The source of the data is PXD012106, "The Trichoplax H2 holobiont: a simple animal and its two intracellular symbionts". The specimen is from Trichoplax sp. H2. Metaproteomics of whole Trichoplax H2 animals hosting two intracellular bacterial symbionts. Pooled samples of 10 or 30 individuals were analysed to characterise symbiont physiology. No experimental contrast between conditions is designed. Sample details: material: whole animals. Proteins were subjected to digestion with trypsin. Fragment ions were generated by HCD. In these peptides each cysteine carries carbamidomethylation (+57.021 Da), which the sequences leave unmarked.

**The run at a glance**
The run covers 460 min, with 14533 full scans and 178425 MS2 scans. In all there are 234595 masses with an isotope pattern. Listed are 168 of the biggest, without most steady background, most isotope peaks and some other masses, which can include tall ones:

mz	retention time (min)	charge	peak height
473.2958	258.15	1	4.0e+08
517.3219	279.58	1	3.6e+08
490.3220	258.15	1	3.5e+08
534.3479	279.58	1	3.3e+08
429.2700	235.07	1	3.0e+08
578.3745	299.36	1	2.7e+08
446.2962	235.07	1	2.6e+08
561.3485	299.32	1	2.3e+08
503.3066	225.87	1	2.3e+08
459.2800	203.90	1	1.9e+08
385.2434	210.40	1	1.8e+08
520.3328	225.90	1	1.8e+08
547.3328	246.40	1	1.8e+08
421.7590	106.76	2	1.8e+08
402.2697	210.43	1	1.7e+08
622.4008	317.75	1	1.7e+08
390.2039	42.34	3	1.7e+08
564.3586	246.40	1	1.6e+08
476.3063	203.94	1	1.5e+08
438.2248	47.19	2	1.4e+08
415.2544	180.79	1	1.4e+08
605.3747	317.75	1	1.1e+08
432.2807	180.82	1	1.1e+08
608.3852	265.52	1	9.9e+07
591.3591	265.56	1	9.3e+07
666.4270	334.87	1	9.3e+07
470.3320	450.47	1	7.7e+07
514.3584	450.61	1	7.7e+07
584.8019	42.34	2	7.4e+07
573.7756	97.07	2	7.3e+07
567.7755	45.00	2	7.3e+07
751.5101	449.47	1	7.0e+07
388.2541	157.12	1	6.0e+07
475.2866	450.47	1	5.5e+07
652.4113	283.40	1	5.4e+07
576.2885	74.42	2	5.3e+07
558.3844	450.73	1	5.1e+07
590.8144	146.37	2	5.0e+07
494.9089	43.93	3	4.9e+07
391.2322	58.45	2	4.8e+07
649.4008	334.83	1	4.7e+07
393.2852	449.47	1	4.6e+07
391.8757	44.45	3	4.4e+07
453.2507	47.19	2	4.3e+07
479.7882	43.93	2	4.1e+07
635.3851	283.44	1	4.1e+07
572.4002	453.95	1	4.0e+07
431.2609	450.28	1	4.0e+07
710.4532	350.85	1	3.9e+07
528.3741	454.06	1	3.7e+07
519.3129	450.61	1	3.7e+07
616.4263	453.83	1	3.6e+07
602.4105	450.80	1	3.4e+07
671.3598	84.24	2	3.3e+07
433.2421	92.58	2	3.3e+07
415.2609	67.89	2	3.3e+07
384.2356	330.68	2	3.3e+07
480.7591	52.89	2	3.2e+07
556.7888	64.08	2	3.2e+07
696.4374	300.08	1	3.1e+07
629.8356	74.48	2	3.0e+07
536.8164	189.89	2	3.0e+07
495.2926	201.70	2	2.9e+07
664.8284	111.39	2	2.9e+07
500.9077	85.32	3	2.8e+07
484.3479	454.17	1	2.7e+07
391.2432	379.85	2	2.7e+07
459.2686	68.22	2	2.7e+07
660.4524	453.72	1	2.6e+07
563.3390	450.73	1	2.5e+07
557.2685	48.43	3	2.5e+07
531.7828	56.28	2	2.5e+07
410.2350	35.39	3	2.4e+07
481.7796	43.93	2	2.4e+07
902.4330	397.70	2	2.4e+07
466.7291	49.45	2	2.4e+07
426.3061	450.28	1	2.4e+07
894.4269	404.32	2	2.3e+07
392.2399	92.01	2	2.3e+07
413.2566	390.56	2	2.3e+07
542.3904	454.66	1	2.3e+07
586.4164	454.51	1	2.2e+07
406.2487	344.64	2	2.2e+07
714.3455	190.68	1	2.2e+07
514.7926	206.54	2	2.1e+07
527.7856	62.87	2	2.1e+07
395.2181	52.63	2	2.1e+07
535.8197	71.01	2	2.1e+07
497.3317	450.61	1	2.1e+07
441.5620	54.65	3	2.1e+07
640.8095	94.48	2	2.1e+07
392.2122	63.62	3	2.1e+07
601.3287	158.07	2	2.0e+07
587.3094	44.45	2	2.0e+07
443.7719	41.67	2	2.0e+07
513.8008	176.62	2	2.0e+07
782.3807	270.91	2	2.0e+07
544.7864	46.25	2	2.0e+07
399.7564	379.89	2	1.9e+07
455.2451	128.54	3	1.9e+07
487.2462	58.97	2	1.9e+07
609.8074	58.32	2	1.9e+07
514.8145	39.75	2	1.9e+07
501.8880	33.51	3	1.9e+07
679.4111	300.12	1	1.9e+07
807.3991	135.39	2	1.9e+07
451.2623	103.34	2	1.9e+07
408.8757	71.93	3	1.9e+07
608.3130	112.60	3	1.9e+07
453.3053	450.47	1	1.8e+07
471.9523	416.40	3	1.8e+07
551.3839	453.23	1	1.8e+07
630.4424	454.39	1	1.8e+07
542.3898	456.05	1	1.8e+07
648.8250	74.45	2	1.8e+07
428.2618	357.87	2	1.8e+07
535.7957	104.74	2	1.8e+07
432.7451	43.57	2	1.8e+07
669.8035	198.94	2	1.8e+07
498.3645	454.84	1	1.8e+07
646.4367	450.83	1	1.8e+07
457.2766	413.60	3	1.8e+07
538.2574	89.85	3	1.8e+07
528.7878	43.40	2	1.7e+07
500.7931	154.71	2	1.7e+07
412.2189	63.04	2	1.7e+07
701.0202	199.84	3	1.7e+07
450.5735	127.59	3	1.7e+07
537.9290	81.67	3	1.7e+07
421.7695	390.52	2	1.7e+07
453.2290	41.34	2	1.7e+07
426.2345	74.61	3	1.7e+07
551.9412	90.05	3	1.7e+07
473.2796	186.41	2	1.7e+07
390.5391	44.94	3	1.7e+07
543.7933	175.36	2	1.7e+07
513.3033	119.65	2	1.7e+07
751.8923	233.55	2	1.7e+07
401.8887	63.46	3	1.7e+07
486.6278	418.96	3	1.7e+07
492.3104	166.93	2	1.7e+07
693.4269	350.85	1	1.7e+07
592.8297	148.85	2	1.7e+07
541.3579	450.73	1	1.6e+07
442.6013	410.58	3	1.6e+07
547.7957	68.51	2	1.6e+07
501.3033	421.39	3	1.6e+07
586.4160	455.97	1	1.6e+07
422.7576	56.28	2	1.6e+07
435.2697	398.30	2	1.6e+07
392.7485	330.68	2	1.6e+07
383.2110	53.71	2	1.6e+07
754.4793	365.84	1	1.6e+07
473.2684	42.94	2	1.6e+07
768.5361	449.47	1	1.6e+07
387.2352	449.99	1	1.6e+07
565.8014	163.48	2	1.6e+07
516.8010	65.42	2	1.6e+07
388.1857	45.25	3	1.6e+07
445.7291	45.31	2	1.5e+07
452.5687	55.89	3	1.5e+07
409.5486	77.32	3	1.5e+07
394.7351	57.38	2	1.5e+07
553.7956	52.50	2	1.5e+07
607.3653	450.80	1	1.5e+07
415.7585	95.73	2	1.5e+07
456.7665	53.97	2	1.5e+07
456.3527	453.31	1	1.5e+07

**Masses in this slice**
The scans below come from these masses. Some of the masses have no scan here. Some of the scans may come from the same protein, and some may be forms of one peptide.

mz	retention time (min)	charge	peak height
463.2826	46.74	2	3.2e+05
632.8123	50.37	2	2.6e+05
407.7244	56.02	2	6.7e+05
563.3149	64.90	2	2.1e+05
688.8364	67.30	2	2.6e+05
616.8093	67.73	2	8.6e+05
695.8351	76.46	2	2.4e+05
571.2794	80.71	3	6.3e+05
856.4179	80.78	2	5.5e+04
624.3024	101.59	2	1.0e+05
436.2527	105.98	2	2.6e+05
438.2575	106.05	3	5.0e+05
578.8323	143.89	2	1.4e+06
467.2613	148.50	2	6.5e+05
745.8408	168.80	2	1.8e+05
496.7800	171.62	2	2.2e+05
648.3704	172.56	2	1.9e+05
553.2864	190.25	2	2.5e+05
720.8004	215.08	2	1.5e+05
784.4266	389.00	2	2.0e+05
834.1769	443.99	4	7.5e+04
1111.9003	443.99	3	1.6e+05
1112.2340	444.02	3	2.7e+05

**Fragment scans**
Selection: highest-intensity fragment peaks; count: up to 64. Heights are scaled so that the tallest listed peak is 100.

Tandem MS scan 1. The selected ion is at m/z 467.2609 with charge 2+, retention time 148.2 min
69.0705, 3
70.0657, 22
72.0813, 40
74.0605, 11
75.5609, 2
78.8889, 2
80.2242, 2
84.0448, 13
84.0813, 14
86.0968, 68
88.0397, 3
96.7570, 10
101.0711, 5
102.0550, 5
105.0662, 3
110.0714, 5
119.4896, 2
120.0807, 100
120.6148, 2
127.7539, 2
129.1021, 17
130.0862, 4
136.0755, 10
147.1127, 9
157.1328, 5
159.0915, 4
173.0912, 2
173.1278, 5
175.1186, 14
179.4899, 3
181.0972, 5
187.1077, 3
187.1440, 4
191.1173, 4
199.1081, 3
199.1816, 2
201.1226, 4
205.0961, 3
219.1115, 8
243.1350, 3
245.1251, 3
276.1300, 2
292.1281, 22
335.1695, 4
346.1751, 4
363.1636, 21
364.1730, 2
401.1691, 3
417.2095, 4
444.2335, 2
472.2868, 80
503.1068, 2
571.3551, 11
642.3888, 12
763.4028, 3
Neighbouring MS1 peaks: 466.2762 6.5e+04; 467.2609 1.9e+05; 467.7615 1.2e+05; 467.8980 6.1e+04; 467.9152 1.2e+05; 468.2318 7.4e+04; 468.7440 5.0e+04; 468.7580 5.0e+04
Best candidate: SGFAVPISR - very high
Protein: glycerol-3-phosphate dehydrogenase (TRIADDRAFT_64277, B3S890, Trichoplax adhaerens)
Peak assignments:
ion	m/z
y1 +R	175.1186
y4 +PIS	472.2868
y5 +V	571.3551
y6 +A	642.3888
b3 +SGF	292.1281
b4 +A	363.1636
y2-NH3	245.1251
a4	335.1695
internal IS-CO	173.1278
internal FA-CO	191.1173
internal IS	201.1226
internal GF	205.0961
internal FA	219.1115
imm(P)	70.0657
imm(V)	72.0813
imm(L/I)	86.0968
imm(F)	120.0807

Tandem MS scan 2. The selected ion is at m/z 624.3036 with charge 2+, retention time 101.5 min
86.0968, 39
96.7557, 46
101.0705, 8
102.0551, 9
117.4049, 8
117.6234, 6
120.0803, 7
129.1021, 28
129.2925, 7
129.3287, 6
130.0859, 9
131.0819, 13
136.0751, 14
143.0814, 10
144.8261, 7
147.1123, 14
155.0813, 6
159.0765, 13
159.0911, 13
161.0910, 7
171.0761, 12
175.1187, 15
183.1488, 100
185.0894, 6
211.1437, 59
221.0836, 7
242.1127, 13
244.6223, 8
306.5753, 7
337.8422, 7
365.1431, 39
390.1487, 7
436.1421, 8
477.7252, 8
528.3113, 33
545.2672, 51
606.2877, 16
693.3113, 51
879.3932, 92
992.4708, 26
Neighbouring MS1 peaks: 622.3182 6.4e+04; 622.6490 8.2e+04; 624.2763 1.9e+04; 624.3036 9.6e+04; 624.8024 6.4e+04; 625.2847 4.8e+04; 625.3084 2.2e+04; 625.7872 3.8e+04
Best candidate: SAPLWSSSEQR - very high
Protein: CBS domain-containing protein (TRIADDRAFT_50086, B3RT71, Trichoplax adhaerens)
Peak assignments:
ion	m/z
y1 +R	175.1187
y5	606.2877
y6 +S	693.3113
y7 +W	879.3932
y8 +L	992.4708
y9 2+ +P	545.2672
b2 +SA	159.0765
a2	131.0819
imm(L/I)	86.0968
imm(Q)	101.0705
imm(E)	102.0551
imm(W)	159.0911

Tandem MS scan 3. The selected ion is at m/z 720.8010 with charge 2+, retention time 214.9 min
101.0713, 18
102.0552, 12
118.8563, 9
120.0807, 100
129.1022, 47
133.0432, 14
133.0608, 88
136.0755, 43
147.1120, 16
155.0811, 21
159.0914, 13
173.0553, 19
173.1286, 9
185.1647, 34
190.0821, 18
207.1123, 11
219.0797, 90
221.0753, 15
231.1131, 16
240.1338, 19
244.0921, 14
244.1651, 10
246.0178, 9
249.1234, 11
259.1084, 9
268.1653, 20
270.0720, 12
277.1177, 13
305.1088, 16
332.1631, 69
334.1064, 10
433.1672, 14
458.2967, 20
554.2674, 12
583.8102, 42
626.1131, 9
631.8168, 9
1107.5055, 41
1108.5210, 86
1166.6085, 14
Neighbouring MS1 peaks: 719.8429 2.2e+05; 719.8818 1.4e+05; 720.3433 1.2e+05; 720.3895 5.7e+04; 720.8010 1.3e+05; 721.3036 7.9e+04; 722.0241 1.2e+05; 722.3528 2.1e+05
Best candidate: EFEELCSIQDGN - high
Protein: Acid phosphatase (TRIADDRAFT_52339, B3RI07, Trichoplax adhaerens)
Peak assignments:
ion	m/z
y1 +N	133.0608
y2 +G	190.0821
y3 +D	305.1088
y4 +Q	433.1672
b2 +EF	277.1177
y2-NH3	173.0553
b2-H2O	259.1084
a1	102.0552
a2	249.1234
imm(Q)	101.0713
imm(F)	120.0807
imm(C(cam))	133.0432

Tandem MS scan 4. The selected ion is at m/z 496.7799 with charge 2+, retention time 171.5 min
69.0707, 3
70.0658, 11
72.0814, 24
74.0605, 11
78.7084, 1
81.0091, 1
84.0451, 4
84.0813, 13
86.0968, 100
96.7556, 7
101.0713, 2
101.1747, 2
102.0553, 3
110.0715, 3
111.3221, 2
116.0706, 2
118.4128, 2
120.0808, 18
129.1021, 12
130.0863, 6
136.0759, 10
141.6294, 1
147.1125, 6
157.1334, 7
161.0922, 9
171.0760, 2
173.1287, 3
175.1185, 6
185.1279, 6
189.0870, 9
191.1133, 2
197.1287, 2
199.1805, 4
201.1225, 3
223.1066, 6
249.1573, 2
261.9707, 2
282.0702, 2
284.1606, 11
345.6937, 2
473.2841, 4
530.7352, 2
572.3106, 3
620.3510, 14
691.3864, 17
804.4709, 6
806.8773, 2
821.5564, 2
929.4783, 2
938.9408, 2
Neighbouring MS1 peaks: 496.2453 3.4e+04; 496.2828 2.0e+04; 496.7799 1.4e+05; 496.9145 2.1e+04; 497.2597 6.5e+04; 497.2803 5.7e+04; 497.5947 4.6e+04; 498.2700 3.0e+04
Best candidate: TSLAFLNAR - very high
Protein: glycerol-3-phosphate dehydrogenase (TRIADDRAFT_64277, B3S890, Trichoplax adhaerens)
Peak assignments:
ion	m/z
y1 +R	175.1185
y4 +LNA	473.2841
y5 +F	620.3510
y6 +A	691.3864
y7 +L	804.4709
b2 +TS	189.0870
b2-H2O	171.0760
b3-H2O	284.1606
a1	74.0605
a2	161.0922
internal LA-CO	157.1334
internal SL-CO	173.1287
internal LA	185.1279
internal SL	201.1225
imm(L/I)	86.0968
imm(F)	120.0808

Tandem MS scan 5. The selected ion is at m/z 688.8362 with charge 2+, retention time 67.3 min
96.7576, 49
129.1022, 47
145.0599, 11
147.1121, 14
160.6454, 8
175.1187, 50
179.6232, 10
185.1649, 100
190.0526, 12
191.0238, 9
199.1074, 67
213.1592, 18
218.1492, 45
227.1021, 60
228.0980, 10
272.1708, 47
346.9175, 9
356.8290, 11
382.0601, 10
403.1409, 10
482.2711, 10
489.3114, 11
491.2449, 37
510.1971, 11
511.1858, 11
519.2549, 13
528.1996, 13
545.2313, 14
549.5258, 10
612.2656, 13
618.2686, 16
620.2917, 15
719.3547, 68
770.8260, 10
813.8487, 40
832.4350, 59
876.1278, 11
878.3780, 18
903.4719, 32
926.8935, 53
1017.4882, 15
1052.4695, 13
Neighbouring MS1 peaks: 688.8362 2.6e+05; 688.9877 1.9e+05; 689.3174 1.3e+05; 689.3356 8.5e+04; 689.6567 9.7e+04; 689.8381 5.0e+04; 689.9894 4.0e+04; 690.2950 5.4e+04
Best candidate: SGTNNAIVESADAK - very high
Protein: Translation initiation factor eIF2B subunit gamma (TRIADDRAFT_58011, B3S2F9, Trichoplax adhaerens)
Peak assignments:
ion	m/z
y1 +K	147.1121
y2 +A	218.1492
y5 +SAD	491.2449
y6 +E	620.2917
y7 +V	719.3547
y8 +I	832.4350
y9 +A	903.4719
b2 +SG	145.0599
b6	545.2313
y1-H2O	129.1022
b3-H2O	228.0980
b6-NH3	528.1996

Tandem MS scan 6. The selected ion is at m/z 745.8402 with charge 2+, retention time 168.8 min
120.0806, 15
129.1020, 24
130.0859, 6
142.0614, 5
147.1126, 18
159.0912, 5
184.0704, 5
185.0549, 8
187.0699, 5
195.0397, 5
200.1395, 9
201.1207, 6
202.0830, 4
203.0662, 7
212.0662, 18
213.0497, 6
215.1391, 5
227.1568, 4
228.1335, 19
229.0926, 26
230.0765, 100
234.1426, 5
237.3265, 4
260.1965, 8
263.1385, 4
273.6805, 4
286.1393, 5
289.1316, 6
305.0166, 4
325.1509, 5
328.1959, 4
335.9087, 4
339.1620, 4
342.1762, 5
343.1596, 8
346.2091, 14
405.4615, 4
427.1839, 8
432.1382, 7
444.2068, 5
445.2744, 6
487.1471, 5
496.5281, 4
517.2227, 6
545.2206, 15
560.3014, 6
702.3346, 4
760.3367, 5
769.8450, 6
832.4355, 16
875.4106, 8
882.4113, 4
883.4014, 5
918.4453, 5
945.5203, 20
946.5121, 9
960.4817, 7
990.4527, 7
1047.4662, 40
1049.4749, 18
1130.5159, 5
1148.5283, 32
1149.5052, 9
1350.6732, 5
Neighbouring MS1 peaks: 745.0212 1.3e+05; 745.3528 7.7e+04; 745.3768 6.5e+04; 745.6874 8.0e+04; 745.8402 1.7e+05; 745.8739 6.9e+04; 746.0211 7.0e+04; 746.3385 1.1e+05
Best candidate: DNLTGDEWDVQAK - very high
Protein: glycerol-3-phosphate dehydrogenase (TRIADDRAFT_64277, B3S890, Trichoplax adhaerens)
Peak assignments:
ion	m/z
y1 +K	147.1126
y3 +QA	346.2091
y4 +V	445.2744
y5 +D	560.3014
y7 +EW	875.4106
y8 +D	990.4527
y9 +G	1047.4662
y10 +T	1148.5283
b2 +DN	230.0765
b3 +L	343.1596
b4 +T	444.2068
y1-H2O	129.1020
y1-NH3	130.0859
y2-H2O	200.1395
y2-NH3	201.1207
y3-H2O	328.1959
y10-H2O	1130.5159
b2-H2O	212.0662
b2-NH3	213.0497
b3-H2O	325.1509
b4-NH3	427.1839
a2	202.0830
internal LT	215.1391
internal NL	228.1335
imm(W)	159.0912

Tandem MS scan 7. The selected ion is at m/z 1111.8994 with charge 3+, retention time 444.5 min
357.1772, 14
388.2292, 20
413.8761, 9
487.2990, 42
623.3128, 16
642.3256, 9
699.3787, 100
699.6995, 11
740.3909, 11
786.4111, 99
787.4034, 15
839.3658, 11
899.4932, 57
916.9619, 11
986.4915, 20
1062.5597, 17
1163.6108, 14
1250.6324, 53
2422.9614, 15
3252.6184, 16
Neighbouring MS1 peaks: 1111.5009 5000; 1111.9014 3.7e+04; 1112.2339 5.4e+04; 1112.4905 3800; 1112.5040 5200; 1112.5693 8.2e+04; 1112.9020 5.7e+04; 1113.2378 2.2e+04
Best candidate: VTSNPAAVEEDIQFILNEISTYLSPDVNVR - high
Protein: glycerol-3-phosphate dehydrogenase (TRIADDRAFT_64277, B3S890, Trichoplax adhaerens)
Peak assignments:
ion	m/z
y3 +NVR	388.2292
y4 +V	487.2990
y6 +PD	699.3787
y7 +S	786.4111
y8 +L	899.4932
y9 +Y	1062.5597
y10 +T	1163.6108
y11 +S	1250.6324
b8	740.3909
b7-H2O	623.3128
internal DIQ	357.1772

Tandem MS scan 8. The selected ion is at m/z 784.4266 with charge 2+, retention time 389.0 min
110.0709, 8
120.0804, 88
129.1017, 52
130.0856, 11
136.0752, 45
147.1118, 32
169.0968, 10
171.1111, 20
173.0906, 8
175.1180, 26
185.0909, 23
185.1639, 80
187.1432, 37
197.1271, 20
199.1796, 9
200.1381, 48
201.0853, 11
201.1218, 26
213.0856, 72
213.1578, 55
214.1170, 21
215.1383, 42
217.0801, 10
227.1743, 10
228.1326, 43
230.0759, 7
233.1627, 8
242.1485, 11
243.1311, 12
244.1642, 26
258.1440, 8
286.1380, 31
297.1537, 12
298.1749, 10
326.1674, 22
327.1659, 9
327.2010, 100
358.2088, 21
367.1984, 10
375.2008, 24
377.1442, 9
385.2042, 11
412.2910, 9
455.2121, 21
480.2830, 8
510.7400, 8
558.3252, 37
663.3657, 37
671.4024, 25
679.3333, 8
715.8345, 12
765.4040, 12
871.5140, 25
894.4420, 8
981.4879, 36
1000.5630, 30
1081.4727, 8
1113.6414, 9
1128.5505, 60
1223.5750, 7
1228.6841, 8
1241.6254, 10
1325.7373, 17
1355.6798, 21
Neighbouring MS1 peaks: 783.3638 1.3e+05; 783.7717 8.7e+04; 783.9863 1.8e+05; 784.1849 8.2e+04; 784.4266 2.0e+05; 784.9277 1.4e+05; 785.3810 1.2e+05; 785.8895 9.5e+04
Best candidate: LVNLFSEGLDSFVK - high
Protein: AB hydrolase-1 domain-containing protein (TRIADDRAFT_56446, B3RY59, Trichoplax adhaerens)
Peak assignments:
ion	m/z
y1 +K	147.1118
y4 +SFV	480.2830
y7 +GLD	765.4040
y8 +E	894.4420
y9 +S	981.4879
y10 +F	1128.5505
y11 +L	1241.6254
y12 +N	1355.6798
b2 +LV	213.1578
b3 +N	327.2010
y1-H2O	129.1017
y1-NH3	130.0856
a2	185.1639
internal GLD	286.1380
internal NLF	375.2008
imm(F)	120.0804

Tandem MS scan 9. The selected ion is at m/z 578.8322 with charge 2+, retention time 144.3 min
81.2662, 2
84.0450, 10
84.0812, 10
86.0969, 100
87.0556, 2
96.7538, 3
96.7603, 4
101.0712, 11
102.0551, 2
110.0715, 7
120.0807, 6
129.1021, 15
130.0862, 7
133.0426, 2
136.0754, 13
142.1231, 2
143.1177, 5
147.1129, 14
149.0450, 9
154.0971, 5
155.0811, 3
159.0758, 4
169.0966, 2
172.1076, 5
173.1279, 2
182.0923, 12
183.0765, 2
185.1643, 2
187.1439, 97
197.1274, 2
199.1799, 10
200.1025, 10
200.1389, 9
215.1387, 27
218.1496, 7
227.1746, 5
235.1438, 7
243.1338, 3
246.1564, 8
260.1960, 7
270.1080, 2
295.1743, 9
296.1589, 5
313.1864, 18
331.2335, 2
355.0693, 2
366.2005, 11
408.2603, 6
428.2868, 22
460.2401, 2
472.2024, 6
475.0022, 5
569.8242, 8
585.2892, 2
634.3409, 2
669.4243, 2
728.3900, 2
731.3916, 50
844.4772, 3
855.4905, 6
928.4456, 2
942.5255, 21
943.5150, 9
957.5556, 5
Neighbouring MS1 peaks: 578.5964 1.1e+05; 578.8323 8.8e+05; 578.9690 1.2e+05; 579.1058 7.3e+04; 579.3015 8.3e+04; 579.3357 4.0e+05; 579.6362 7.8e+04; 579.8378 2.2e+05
Best candidate: QALLPASSEIK - very high
Protein: NADH dehydrogenase [ubiquinone] 1 alpha subcomplex subunit 7 (TRIADDRAFT_64063, B3S1S9, Trichoplax adhaerens)
Peak assignments:
ion	m/z
y1 +K	147.1129
y2 +I	260.1960
y6	634.3409
y7 +P	731.3916
y7 2+	366.2005
y8 +L	844.4772
y9 +L	957.5556
b2 +QA	200.1025
b3 +L	313.1864
y1-H2O	129.1021
y1-NH3	130.0862
b2-H2O	182.0923
b2-NH3	183.0765
b3-H2O	295.1743
b3-NH3	296.1589
b4-H2O	408.2603
a1	101.0712
a2	172.1076
precursor-H2O 2+	569.8242
internal AS	159.0758
internal PA	169.0966
internal LL-CO	199.1799
internal EI-CO	215.1387
internal LL	227.1746
internal EI	243.1338
internal PASSE	472.2024
internal PASSEI	585.2892
imm(E-H2O)	84.0450
imm(K-NH3)	84.0812
imm(L/I)	86.0969
imm(E)	102.0551

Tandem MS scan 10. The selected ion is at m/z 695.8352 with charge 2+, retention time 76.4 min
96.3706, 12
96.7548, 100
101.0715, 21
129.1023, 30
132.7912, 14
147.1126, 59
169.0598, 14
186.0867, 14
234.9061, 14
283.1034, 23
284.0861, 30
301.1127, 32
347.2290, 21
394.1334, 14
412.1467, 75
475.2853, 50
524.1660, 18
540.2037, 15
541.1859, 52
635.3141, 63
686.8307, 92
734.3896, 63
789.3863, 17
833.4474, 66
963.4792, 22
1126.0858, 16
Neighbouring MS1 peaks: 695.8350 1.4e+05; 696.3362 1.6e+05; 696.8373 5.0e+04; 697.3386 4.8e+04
Best candidate: QGDQEVVCGATVK - very high
Protein: glycerol-3-phosphate dehydrogenase (TRIADDRAFT_64277, B3S890, Trichoplax adhaerens)
Peak assignments:
ion	m/z
y1 +K	147.1126
y3 +TV	347.2290
y5 +GA	475.2853
y6 +C	635.3141
y7 +V	734.3896
y8 +V	833.4474
b2 +QG	186.0867
b3 +D	301.1127
y1-H2O	129.1023
b2-NH3	169.0598
b3-H2O	283.1034
b3-NH3	284.0861
b4-NH3	412.1467
b5-H2O	540.2037
b5-NH3	541.1859
a1	101.0715
precursor-H2O 2+	686.8307

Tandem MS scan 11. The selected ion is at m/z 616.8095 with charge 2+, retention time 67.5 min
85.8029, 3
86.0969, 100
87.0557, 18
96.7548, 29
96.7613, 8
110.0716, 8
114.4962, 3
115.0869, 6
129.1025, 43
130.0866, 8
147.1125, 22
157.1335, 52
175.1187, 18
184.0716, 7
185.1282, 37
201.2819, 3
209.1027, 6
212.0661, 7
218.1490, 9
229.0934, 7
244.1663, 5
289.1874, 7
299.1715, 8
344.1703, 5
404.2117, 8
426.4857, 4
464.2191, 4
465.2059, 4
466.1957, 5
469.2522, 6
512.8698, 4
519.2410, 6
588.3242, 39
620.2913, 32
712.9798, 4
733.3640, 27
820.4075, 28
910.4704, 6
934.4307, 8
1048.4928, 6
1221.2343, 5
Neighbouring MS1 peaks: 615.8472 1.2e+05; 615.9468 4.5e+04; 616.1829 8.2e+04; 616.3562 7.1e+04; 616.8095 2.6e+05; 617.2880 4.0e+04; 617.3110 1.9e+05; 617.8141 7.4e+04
Best candidate: LANNSLTDDAAK - very high
Protein: AB hydrolase-1 domain-containing protein (TRIADDRAFT_56446, B3RY59, Trichoplax adhaerens)
Peak assignments:
ion	m/z
y1 +K	147.1125
y2 +A	218.1490
y3 +A	289.1874
y4 +D	404.2117
y5 +D	519.2410
y6 +T	620.2913
y7 +L	733.3640
y8 +S	820.4075
y9 +N	934.4307
y10 +N	1048.4928
b2 +LA	185.1282
b3 +N	299.1715
y1-H2O	129.1025
y1-NH3	130.0866
a2	157.1335
internal NN	229.0934
imm(L/I)	86.0969
imm(N)	87.0557

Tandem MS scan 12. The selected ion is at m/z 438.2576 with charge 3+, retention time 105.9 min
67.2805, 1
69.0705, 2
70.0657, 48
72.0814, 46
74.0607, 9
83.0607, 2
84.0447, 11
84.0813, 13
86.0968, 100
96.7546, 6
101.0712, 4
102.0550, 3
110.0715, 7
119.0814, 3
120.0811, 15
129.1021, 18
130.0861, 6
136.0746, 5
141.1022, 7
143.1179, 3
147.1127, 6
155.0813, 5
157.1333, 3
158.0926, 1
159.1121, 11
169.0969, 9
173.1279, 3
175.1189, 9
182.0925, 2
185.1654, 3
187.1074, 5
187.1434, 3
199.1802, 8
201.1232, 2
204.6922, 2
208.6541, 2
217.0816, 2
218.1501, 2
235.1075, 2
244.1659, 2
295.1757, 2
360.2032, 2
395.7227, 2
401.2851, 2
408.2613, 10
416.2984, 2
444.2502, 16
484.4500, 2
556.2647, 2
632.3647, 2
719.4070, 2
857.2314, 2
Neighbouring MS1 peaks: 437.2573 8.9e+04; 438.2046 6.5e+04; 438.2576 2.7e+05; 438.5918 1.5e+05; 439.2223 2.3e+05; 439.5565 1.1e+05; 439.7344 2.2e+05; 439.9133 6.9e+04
Best candidate: QALLPASSEIKR - very high
Protein: NADH dehydrogenase [ubiquinone] 1 alpha subcomplex subunit 7 (TRIADDRAFT_64063, B3S1S9, Trichoplax adhaerens)
Peak assignments:
ion	m/z
y1 +R	175.1189
y3 +IK	416.2984
y3 2+	208.6541
y5 +SE	632.3647
y6 +S	719.4070
y6 2+	360.2032
y7 2+ +A	395.7227
y8 2+ +P	444.2502
y1-NH3	158.0926
b2-H2O	182.0925
b3-H2O	295.1757
b4-H2O	408.2613
a1	101.0712
internal PA-CO	141.1022
internal PA	169.0969
internal SE	217.0816
imm(P)	70.0657
imm(E-H2O)	84.0447
imm(K-NH3)	84.0813
imm(L/I)	86.0968
imm(E)	102.0550

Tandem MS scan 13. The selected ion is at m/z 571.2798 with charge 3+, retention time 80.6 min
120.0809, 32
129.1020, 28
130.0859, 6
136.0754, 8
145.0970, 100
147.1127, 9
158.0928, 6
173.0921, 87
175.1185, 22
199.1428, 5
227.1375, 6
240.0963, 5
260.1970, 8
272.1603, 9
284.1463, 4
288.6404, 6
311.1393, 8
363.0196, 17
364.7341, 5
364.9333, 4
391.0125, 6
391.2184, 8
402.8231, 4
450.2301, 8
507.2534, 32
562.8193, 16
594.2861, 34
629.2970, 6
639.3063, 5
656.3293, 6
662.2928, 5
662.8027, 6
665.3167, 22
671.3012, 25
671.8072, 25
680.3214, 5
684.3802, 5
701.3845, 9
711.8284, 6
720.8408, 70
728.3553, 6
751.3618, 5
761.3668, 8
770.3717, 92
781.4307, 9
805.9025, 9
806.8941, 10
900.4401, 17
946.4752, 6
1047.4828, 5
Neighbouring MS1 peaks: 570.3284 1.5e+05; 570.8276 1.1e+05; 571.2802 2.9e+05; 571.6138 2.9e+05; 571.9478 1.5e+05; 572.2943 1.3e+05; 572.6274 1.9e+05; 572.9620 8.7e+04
Best candidate: TAVVEREDFASGTSSR - very high
Protein: glycerol-3-phosphate dehydrogenase (TRIADDRAFT_64277, B3S890, Trichoplax adhaerens)
Peak assignments:
ion	m/z
y1 +R	175.1185
y4 +TSS	450.2301
y5 +G	507.2534
y6 +S	594.2861
y7 +A	665.3167
y12 2+	671.3012
y13 2+ +V	720.8408
y14 2+ +V	770.3717
y15 2+ +A	805.9025
b2 +TA	173.0921
b3 +V	272.1603
b8	900.4401
y1-NH3	158.0928
y6-H2O 2+	288.6404
y12-H2O 2+	662.2928
y13-H2O 2+	711.8284
y14-H2O 2+	761.3668
a2	145.0970
internal VV	199.1428
imm(F)	120.0809
y12 2+ isotope	671.8072

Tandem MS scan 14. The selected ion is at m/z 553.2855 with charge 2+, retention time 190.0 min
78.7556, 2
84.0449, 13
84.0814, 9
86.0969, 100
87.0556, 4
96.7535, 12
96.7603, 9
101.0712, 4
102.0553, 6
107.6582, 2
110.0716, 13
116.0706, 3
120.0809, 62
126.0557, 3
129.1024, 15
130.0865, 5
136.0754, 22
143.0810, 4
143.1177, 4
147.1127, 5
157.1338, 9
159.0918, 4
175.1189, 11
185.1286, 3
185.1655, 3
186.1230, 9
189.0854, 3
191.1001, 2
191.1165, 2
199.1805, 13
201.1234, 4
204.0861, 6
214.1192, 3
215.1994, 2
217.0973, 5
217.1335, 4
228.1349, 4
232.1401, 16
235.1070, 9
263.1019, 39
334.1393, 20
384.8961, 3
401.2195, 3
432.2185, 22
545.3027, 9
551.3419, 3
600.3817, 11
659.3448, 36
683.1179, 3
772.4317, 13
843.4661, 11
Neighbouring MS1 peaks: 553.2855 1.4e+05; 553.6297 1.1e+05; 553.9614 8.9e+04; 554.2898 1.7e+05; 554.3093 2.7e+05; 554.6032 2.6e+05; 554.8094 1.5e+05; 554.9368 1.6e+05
Best candidate: FDALNLAEGR - very high
Protein: CBS domain-containing protein (TRIADDRAFT_50086, B3RT71, Trichoplax adhaerens)
Peak assignments:
ion	m/z
y1 +R	175.1189
y2 +G	232.1401
y4 +AE	432.2185
y5 +L	545.3027
y6 +N	659.3448
y7 +L	772.4317
y8 +A	843.4661
b2 +FD	263.1019
b3 +A	334.1393
a2	235.1070
internal AL-CO	157.1338
internal AL	185.1286
internal LN	228.1349
imm(E-H2O)	84.0449
imm(L/I)	86.0969
imm(N)	87.0556
imm(E)	102.0553
imm(F)	120.0809

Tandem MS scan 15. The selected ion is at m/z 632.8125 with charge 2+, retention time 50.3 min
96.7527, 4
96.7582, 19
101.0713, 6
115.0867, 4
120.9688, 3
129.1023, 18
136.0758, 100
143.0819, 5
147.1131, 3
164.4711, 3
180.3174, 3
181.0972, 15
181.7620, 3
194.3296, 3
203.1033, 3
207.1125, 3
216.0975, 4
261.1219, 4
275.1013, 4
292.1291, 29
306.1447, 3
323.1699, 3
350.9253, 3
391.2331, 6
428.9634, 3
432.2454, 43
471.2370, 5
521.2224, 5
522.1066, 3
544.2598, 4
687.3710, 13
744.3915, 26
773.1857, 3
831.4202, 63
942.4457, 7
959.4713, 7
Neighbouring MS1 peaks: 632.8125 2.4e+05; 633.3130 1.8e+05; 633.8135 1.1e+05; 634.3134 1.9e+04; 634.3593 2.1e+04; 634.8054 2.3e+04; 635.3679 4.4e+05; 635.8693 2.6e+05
Best candidate: AAYQSGPSAPTSK - very high
Protein: Translation initiation factor eIF2B subunit gamma (TRIADDRAFT_58011, B3S2F9, Trichoplax adhaerens)
Peak assignments:
ion	m/z
y1 +K	147.1131
y4 +PTS	432.2454
y7 +PSA	687.3710
y8 +G	744.3915
y9 +S	831.4202
y10 +Q	959.4713
b2 +AA	143.0819
b3 +Y	306.1447
y1-H2O	129.1023
y10-NH3	942.4457
y10-H2O 2+	471.2370
a2	115.0867
internal QS	216.0975
internal YQ	292.1291
imm(Q)	101.0713
imm(Y)	136.0758

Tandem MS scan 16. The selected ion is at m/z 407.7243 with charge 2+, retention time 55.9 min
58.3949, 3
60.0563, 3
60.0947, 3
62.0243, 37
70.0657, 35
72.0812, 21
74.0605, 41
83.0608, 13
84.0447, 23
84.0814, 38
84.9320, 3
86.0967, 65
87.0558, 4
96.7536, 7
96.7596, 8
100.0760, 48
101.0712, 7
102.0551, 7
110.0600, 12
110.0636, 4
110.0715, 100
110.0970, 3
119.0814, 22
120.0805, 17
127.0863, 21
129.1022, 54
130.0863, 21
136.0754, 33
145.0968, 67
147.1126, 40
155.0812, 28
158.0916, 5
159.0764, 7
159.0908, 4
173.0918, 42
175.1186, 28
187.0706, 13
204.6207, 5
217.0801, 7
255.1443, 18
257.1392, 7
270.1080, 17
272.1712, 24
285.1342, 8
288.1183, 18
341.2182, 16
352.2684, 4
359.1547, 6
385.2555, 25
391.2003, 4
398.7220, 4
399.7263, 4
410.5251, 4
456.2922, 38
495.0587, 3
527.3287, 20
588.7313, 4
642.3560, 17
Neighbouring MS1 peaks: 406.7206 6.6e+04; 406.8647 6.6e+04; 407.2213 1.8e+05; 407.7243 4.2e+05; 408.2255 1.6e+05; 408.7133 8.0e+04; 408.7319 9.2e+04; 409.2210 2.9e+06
Best candidate: ATDAALPR - very high
Protein: glycerol-3-phosphate dehydrogenase (TRIADDRAFT_64277, B3S890, Trichoplax adhaerens)
Peak assignments:
ion	m/z
y1 +R	175.1186
y2 +P	272.1712
y3 +L	385.2555
y4 +A	456.2922
y5 +A	527.3287
y6 +D	642.3560
b2 +AT	173.0918
b3 +D	288.1183
b4 +A	359.1547
y1-NH3	158.0916
y2-NH3	255.1443
b2-H2O	155.0812
b3-H2O	270.1080
a2	145.0968
precursor-H2O 2+	398.7220
internal DA-CO	159.0764
internal DA	187.0706
internal TD	217.0801
imm(P)	70.0657
imm(T)	74.0605
imm(L/I)	86.0967

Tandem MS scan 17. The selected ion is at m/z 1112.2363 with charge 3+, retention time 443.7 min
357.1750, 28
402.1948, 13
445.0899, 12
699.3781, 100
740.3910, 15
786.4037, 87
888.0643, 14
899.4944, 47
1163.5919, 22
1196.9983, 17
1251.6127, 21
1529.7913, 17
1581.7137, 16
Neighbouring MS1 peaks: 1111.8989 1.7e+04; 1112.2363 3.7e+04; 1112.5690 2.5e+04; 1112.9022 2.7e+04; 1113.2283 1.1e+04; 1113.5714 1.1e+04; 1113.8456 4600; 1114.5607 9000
Best candidate: VTSNPAAVEEDIQFILNEISTYLSPDVNVR with an M+1 precursor - low
Protein: glycerol-3-phosphate dehydrogenase (TRIADDRAFT_64277, B3S890, Trichoplax adhaerens), if the peptide is right
Peak assignments:
ion	m/z
y6	699.3781
y7 +S	786.4037
y8 +L	899.4944
y10 +TY	1163.5919
b4	402.1948
b8	740.3910
internal DIQ	357.1750

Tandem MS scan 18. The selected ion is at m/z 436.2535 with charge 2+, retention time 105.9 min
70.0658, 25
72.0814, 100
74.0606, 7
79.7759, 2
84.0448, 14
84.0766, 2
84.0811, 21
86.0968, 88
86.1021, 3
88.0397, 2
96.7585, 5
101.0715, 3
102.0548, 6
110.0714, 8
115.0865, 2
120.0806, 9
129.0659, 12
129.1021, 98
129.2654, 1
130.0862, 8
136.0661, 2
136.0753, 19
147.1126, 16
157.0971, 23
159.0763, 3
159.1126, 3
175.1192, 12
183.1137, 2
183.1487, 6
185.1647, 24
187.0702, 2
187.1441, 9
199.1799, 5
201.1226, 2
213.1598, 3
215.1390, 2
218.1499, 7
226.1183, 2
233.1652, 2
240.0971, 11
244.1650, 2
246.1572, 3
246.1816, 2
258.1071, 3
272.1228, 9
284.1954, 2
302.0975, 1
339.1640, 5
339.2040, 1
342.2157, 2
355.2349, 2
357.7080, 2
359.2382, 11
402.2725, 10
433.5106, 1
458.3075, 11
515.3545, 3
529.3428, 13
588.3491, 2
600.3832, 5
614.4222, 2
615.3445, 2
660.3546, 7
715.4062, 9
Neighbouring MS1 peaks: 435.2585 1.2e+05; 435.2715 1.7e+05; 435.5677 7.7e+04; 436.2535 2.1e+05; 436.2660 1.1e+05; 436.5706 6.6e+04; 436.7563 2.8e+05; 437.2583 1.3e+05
Best candidate: GVDAAVLAR - very high
Protein: AB hydrolase-1 domain-containing protein (TRIADDRAFT_56446, B3RY59, Trichoplax adhaerens)
Peak assignments:
ion	m/z
y1 +R	175.1192
y2 +A	246.1572
y3 +L	359.2382
y4 +V	458.3075
y5 +A	529.3428
y6 +A	600.3832
y7 +D	715.4062
b2 +GV	157.0971
b3 +D	272.1228
y3-NH3	342.2157
a2	129.1021
internal DA-CO	159.0763
internal VL-CO	185.1647
internal DA	187.0702
internal VL	213.1598
internal DAA	258.1071
internal AVL	284.1954
internal AAVL	355.2349
imm(V)	72.0814
imm(L/I)	86.0968
imm(D)	88.0397

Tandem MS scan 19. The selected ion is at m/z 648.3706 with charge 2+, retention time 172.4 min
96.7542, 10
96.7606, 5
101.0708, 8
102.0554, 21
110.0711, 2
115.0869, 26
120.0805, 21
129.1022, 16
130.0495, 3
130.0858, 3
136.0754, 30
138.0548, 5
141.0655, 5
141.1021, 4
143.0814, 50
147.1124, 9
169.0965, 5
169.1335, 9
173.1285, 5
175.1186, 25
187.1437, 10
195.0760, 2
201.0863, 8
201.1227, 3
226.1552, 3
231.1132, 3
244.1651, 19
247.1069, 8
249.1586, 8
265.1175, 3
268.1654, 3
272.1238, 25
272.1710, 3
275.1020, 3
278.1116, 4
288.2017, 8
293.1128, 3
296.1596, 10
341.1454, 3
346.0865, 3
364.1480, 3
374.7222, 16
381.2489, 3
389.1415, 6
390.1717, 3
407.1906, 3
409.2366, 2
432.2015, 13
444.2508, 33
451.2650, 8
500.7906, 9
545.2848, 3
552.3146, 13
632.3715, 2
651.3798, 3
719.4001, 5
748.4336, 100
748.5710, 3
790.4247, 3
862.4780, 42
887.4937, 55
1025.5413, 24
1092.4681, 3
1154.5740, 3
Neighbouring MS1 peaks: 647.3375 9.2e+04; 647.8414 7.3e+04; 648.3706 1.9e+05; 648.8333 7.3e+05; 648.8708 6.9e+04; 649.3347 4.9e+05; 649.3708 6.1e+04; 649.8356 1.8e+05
Relative to scan 12, the neutral mass is about 17.02 Da lighter. Recurring here: scan 12's y1, y5, y6 and y8 2+.
Best candidate: (pyro)-QALLPASSEIKR - high
Protein: NADH dehydrogenase [ubiquinone] 1 alpha subcomplex subunit 7 (TRIADDRAFT_64063, B3S1S9, Trichoplax adhaerens)
Peak assignments:
ion	m/z
y1 +R	175.1186
y5	632.3715
y6 +S	719.4001
y8 +PA	887.4937
y8 2+	444.2508
y9 2+ +L	500.7906
b3 +(pyro)-QAL	296.1596
b11-H2O 2+	552.3146
a3	268.1654
imm(Q)	101.0708
imm(E)	102.0554
Apparently also in the isolation window: AAEYNPVTYIR (2+, m/z 648.83): b2 143.0814, b3 272.1238, y2 288.2017, y3 451.2650, y5 651.3798, y6 748.4336, y7 862.4780, y8 1025.5413, y9 1154.5740

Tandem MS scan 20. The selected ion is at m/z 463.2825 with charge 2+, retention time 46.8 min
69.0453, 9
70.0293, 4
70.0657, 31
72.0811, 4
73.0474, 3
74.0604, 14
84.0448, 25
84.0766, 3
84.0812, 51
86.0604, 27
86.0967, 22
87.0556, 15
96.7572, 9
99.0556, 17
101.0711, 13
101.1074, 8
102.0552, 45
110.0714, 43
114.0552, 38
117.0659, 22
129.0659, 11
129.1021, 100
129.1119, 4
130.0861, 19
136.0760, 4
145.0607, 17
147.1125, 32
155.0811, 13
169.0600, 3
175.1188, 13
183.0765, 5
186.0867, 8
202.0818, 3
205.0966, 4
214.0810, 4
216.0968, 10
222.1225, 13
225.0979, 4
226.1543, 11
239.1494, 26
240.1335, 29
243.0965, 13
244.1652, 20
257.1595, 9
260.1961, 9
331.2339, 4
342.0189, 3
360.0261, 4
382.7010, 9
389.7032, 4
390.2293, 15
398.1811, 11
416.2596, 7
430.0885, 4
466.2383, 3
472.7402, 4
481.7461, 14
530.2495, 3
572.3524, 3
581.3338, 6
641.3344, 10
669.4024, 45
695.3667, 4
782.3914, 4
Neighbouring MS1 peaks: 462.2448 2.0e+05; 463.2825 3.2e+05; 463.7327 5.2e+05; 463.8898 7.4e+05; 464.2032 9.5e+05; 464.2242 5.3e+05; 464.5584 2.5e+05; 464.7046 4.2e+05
Best candidate: KQPGVAIGR - very high
Protein: PHD finger-like domain-containing protein 5A (TRIADDRAFT_31103, B3S8G1, Trichoplax adhaerens)
Peak assignments:
ion	m/z
y1 +R	175.1188
y4 +AIG	416.2596
y6 +GV	572.3524
y7 +P	669.4024
b2 +KQ	257.1595
b6	581.3338
b2-H2O	239.1494
b2-NH3	240.1335
a1	101.1074
imm(P)	70.0657
imm(V)	72.0811
imm(Q-NH3)	84.0448
imm(K-NH3)	84.0812
imm(L/I)	86.0967
imm(Q)	101.0711
imm(R)	129.1119

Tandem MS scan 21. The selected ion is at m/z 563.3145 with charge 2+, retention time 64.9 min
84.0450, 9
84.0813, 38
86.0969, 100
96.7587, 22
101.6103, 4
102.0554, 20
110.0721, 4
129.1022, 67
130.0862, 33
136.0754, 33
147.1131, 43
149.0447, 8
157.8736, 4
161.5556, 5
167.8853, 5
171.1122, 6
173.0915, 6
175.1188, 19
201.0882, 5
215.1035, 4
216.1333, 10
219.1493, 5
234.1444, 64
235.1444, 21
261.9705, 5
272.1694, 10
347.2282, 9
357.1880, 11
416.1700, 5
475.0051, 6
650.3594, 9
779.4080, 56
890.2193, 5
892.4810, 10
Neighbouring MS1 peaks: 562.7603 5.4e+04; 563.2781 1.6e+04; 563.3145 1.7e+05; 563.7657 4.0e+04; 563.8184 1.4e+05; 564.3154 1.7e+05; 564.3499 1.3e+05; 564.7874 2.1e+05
Best candidate: EARPPVEISK - very high
Protein: NADH dehydrogenase [ubiquinone] 1 alpha subcomplex subunit 7 (TRIADDRAFT_64063, B3S1S9, Trichoplax adhaerens)
Peak assignments:
ion	m/z
y1 +K	147.1131
y2 +S	234.1444
y3 +I	347.2282
b2 +EA	201.0882
b3 +R	357.1880
b6 +PPV	650.3594
b7 +E	779.4080
b8 +I	892.4810
y1-H2O	129.1022
y1-NH3	130.0862
y2-H2O	216.1333
a1	102.0554
a2	173.0915
imm(E-H2O)	84.0450
imm(K-NH3)	84.0813
imm(L/I)	86.0969

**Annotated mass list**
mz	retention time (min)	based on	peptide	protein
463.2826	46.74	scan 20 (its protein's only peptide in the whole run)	KQPGVAIGR	PHD finger-like domain-containing protein 5A (B3S8G1) (rests on one peptide)
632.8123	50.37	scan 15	AAYQSGPSAPTSK	Translation initiation factor eIF2B subunit gamma (B3S2F9)
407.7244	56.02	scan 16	ATDAALPR	glycerol-3-phosphate dehydrogenase (B3S890)
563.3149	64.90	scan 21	EARPPVEISK	NADH dehydrogenase [ubiquinone] 1 alpha subcomplex subunit 7 (B3S1S9)
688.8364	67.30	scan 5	SGTNNAIVESADAK	Translation initiation factor eIF2B subunit gamma (B3S2F9)
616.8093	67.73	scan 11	LANNSLTDDAAK	AB hydrolase-1 domain-containing protein (B3RY59)
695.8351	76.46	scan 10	QGDQEVVCGATVK	glycerol-3-phosphate dehydrogenase (B3S890)
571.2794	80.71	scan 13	TAVVEREDFASGTSSR	glycerol-3-phosphate dehydrogenase (B3S890)
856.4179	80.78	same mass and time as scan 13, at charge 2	TAVVEREDFASGTSSR	glycerol-3-phosphate dehydrogenase (B3S890)
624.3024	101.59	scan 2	SAPLWSSSEQR	CBS domain-containing protein (B3RT71)
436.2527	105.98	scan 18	GVDAAVLAR	AB hydrolase-1 domain-containing protein (B3RY59)
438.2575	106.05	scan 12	QALLPASSEIKR	NADH dehydrogenase [ubiquinone] 1 alpha subcomplex subunit 7 (B3S1S9)
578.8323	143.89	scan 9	QALLPASSEIK	NADH dehydrogenase [ubiquinone] 1 alpha subcomplex subunit 7 (B3S1S9)
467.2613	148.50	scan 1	SGFAVPISR	glycerol-3-phosphate dehydrogenase (B3S890)
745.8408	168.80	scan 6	DNLTGDEWDVQAK	glycerol-3-phosphate dehydrogenase (B3S890)
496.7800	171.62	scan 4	TSLAFLNAR	glycerol-3-phosphate dehydrogenase (B3S890)
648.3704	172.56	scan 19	(pyro)-QALLPASSEIKR	NADH dehydrogenase [ubiquinone] 1 alpha subcomplex subunit 7 (B3S1S9)
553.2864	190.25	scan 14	FDALNLAEGR	CBS domain-containing protein (B3RT71)
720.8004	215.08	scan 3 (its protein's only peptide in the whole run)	EFEELCSIQDGN	Acid phosphatase (B3RI07) (rests on one peptide)
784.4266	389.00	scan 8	LVNLFSEGLDSFVK	AB hydrolase-1 domain-containing protein (B3RY59)
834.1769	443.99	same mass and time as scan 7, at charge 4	VTSNPAAVEEDIQFILNEISTYLSPDVNVR	glycerol-3-phosphate dehydrogenase (B3S890)
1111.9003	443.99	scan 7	VTSNPAAVEEDIQFILNEISTYLSPDVNVR	glycerol-3-phosphate dehydrogenase (B3S890)
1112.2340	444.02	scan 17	VTSNPAAVEEDIQFILNEISTYLSPDVNVR with an M+1 precursor (uncertain)	glycerol-3-phosphate dehydrogenase (B3S890), if the peptide is right

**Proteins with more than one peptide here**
- Scans 1, 4, 6, 7, 10, 13 and 16: 7 peptides of glycerol-3-phosphate dehydrogenase (TRIADDRAFT_64277, B3S890, Trichoplax adhaerens). These scans cover residues 69-84, 231-256, 333-362, 530-546 and 683-691 of its 696 residues. Scan 17 may belong here too.
- Scans 2 and 14: 2 peptides of CBS domain-containing protein (TRIADDRAFT_50086, B3RT71, Trichoplax adhaerens). These scans cover residues 42-52 and 202-211 of its 291 residues.
- Scans 5 and 15: 2 peptides of Translation initiation factor eIF2B subunit gamma (TRIADDRAFT_58011, B3S2F9, Trichoplax adhaerens). These scans cover residues 390-416 of its 532 residues.
- Scans 8, 11 and 18: 3 peptides of AB hydrolase-1 domain-containing protein (TRIADDRAFT_56446, B3RY59, Trichoplax adhaerens). These scans cover residues 156-169, 190-201 and 259-267 of its 314 residues.
- Scans 9, 12, 19 and 21: 3 peptides of NADH dehydrogenase [ubiquinone] 1 alpha subcomplex subunit 7 (TRIADDRAFT_64063, B3S1S9, Trichoplax adhaerens). These scans cover residues 67-88 of its 110 residues.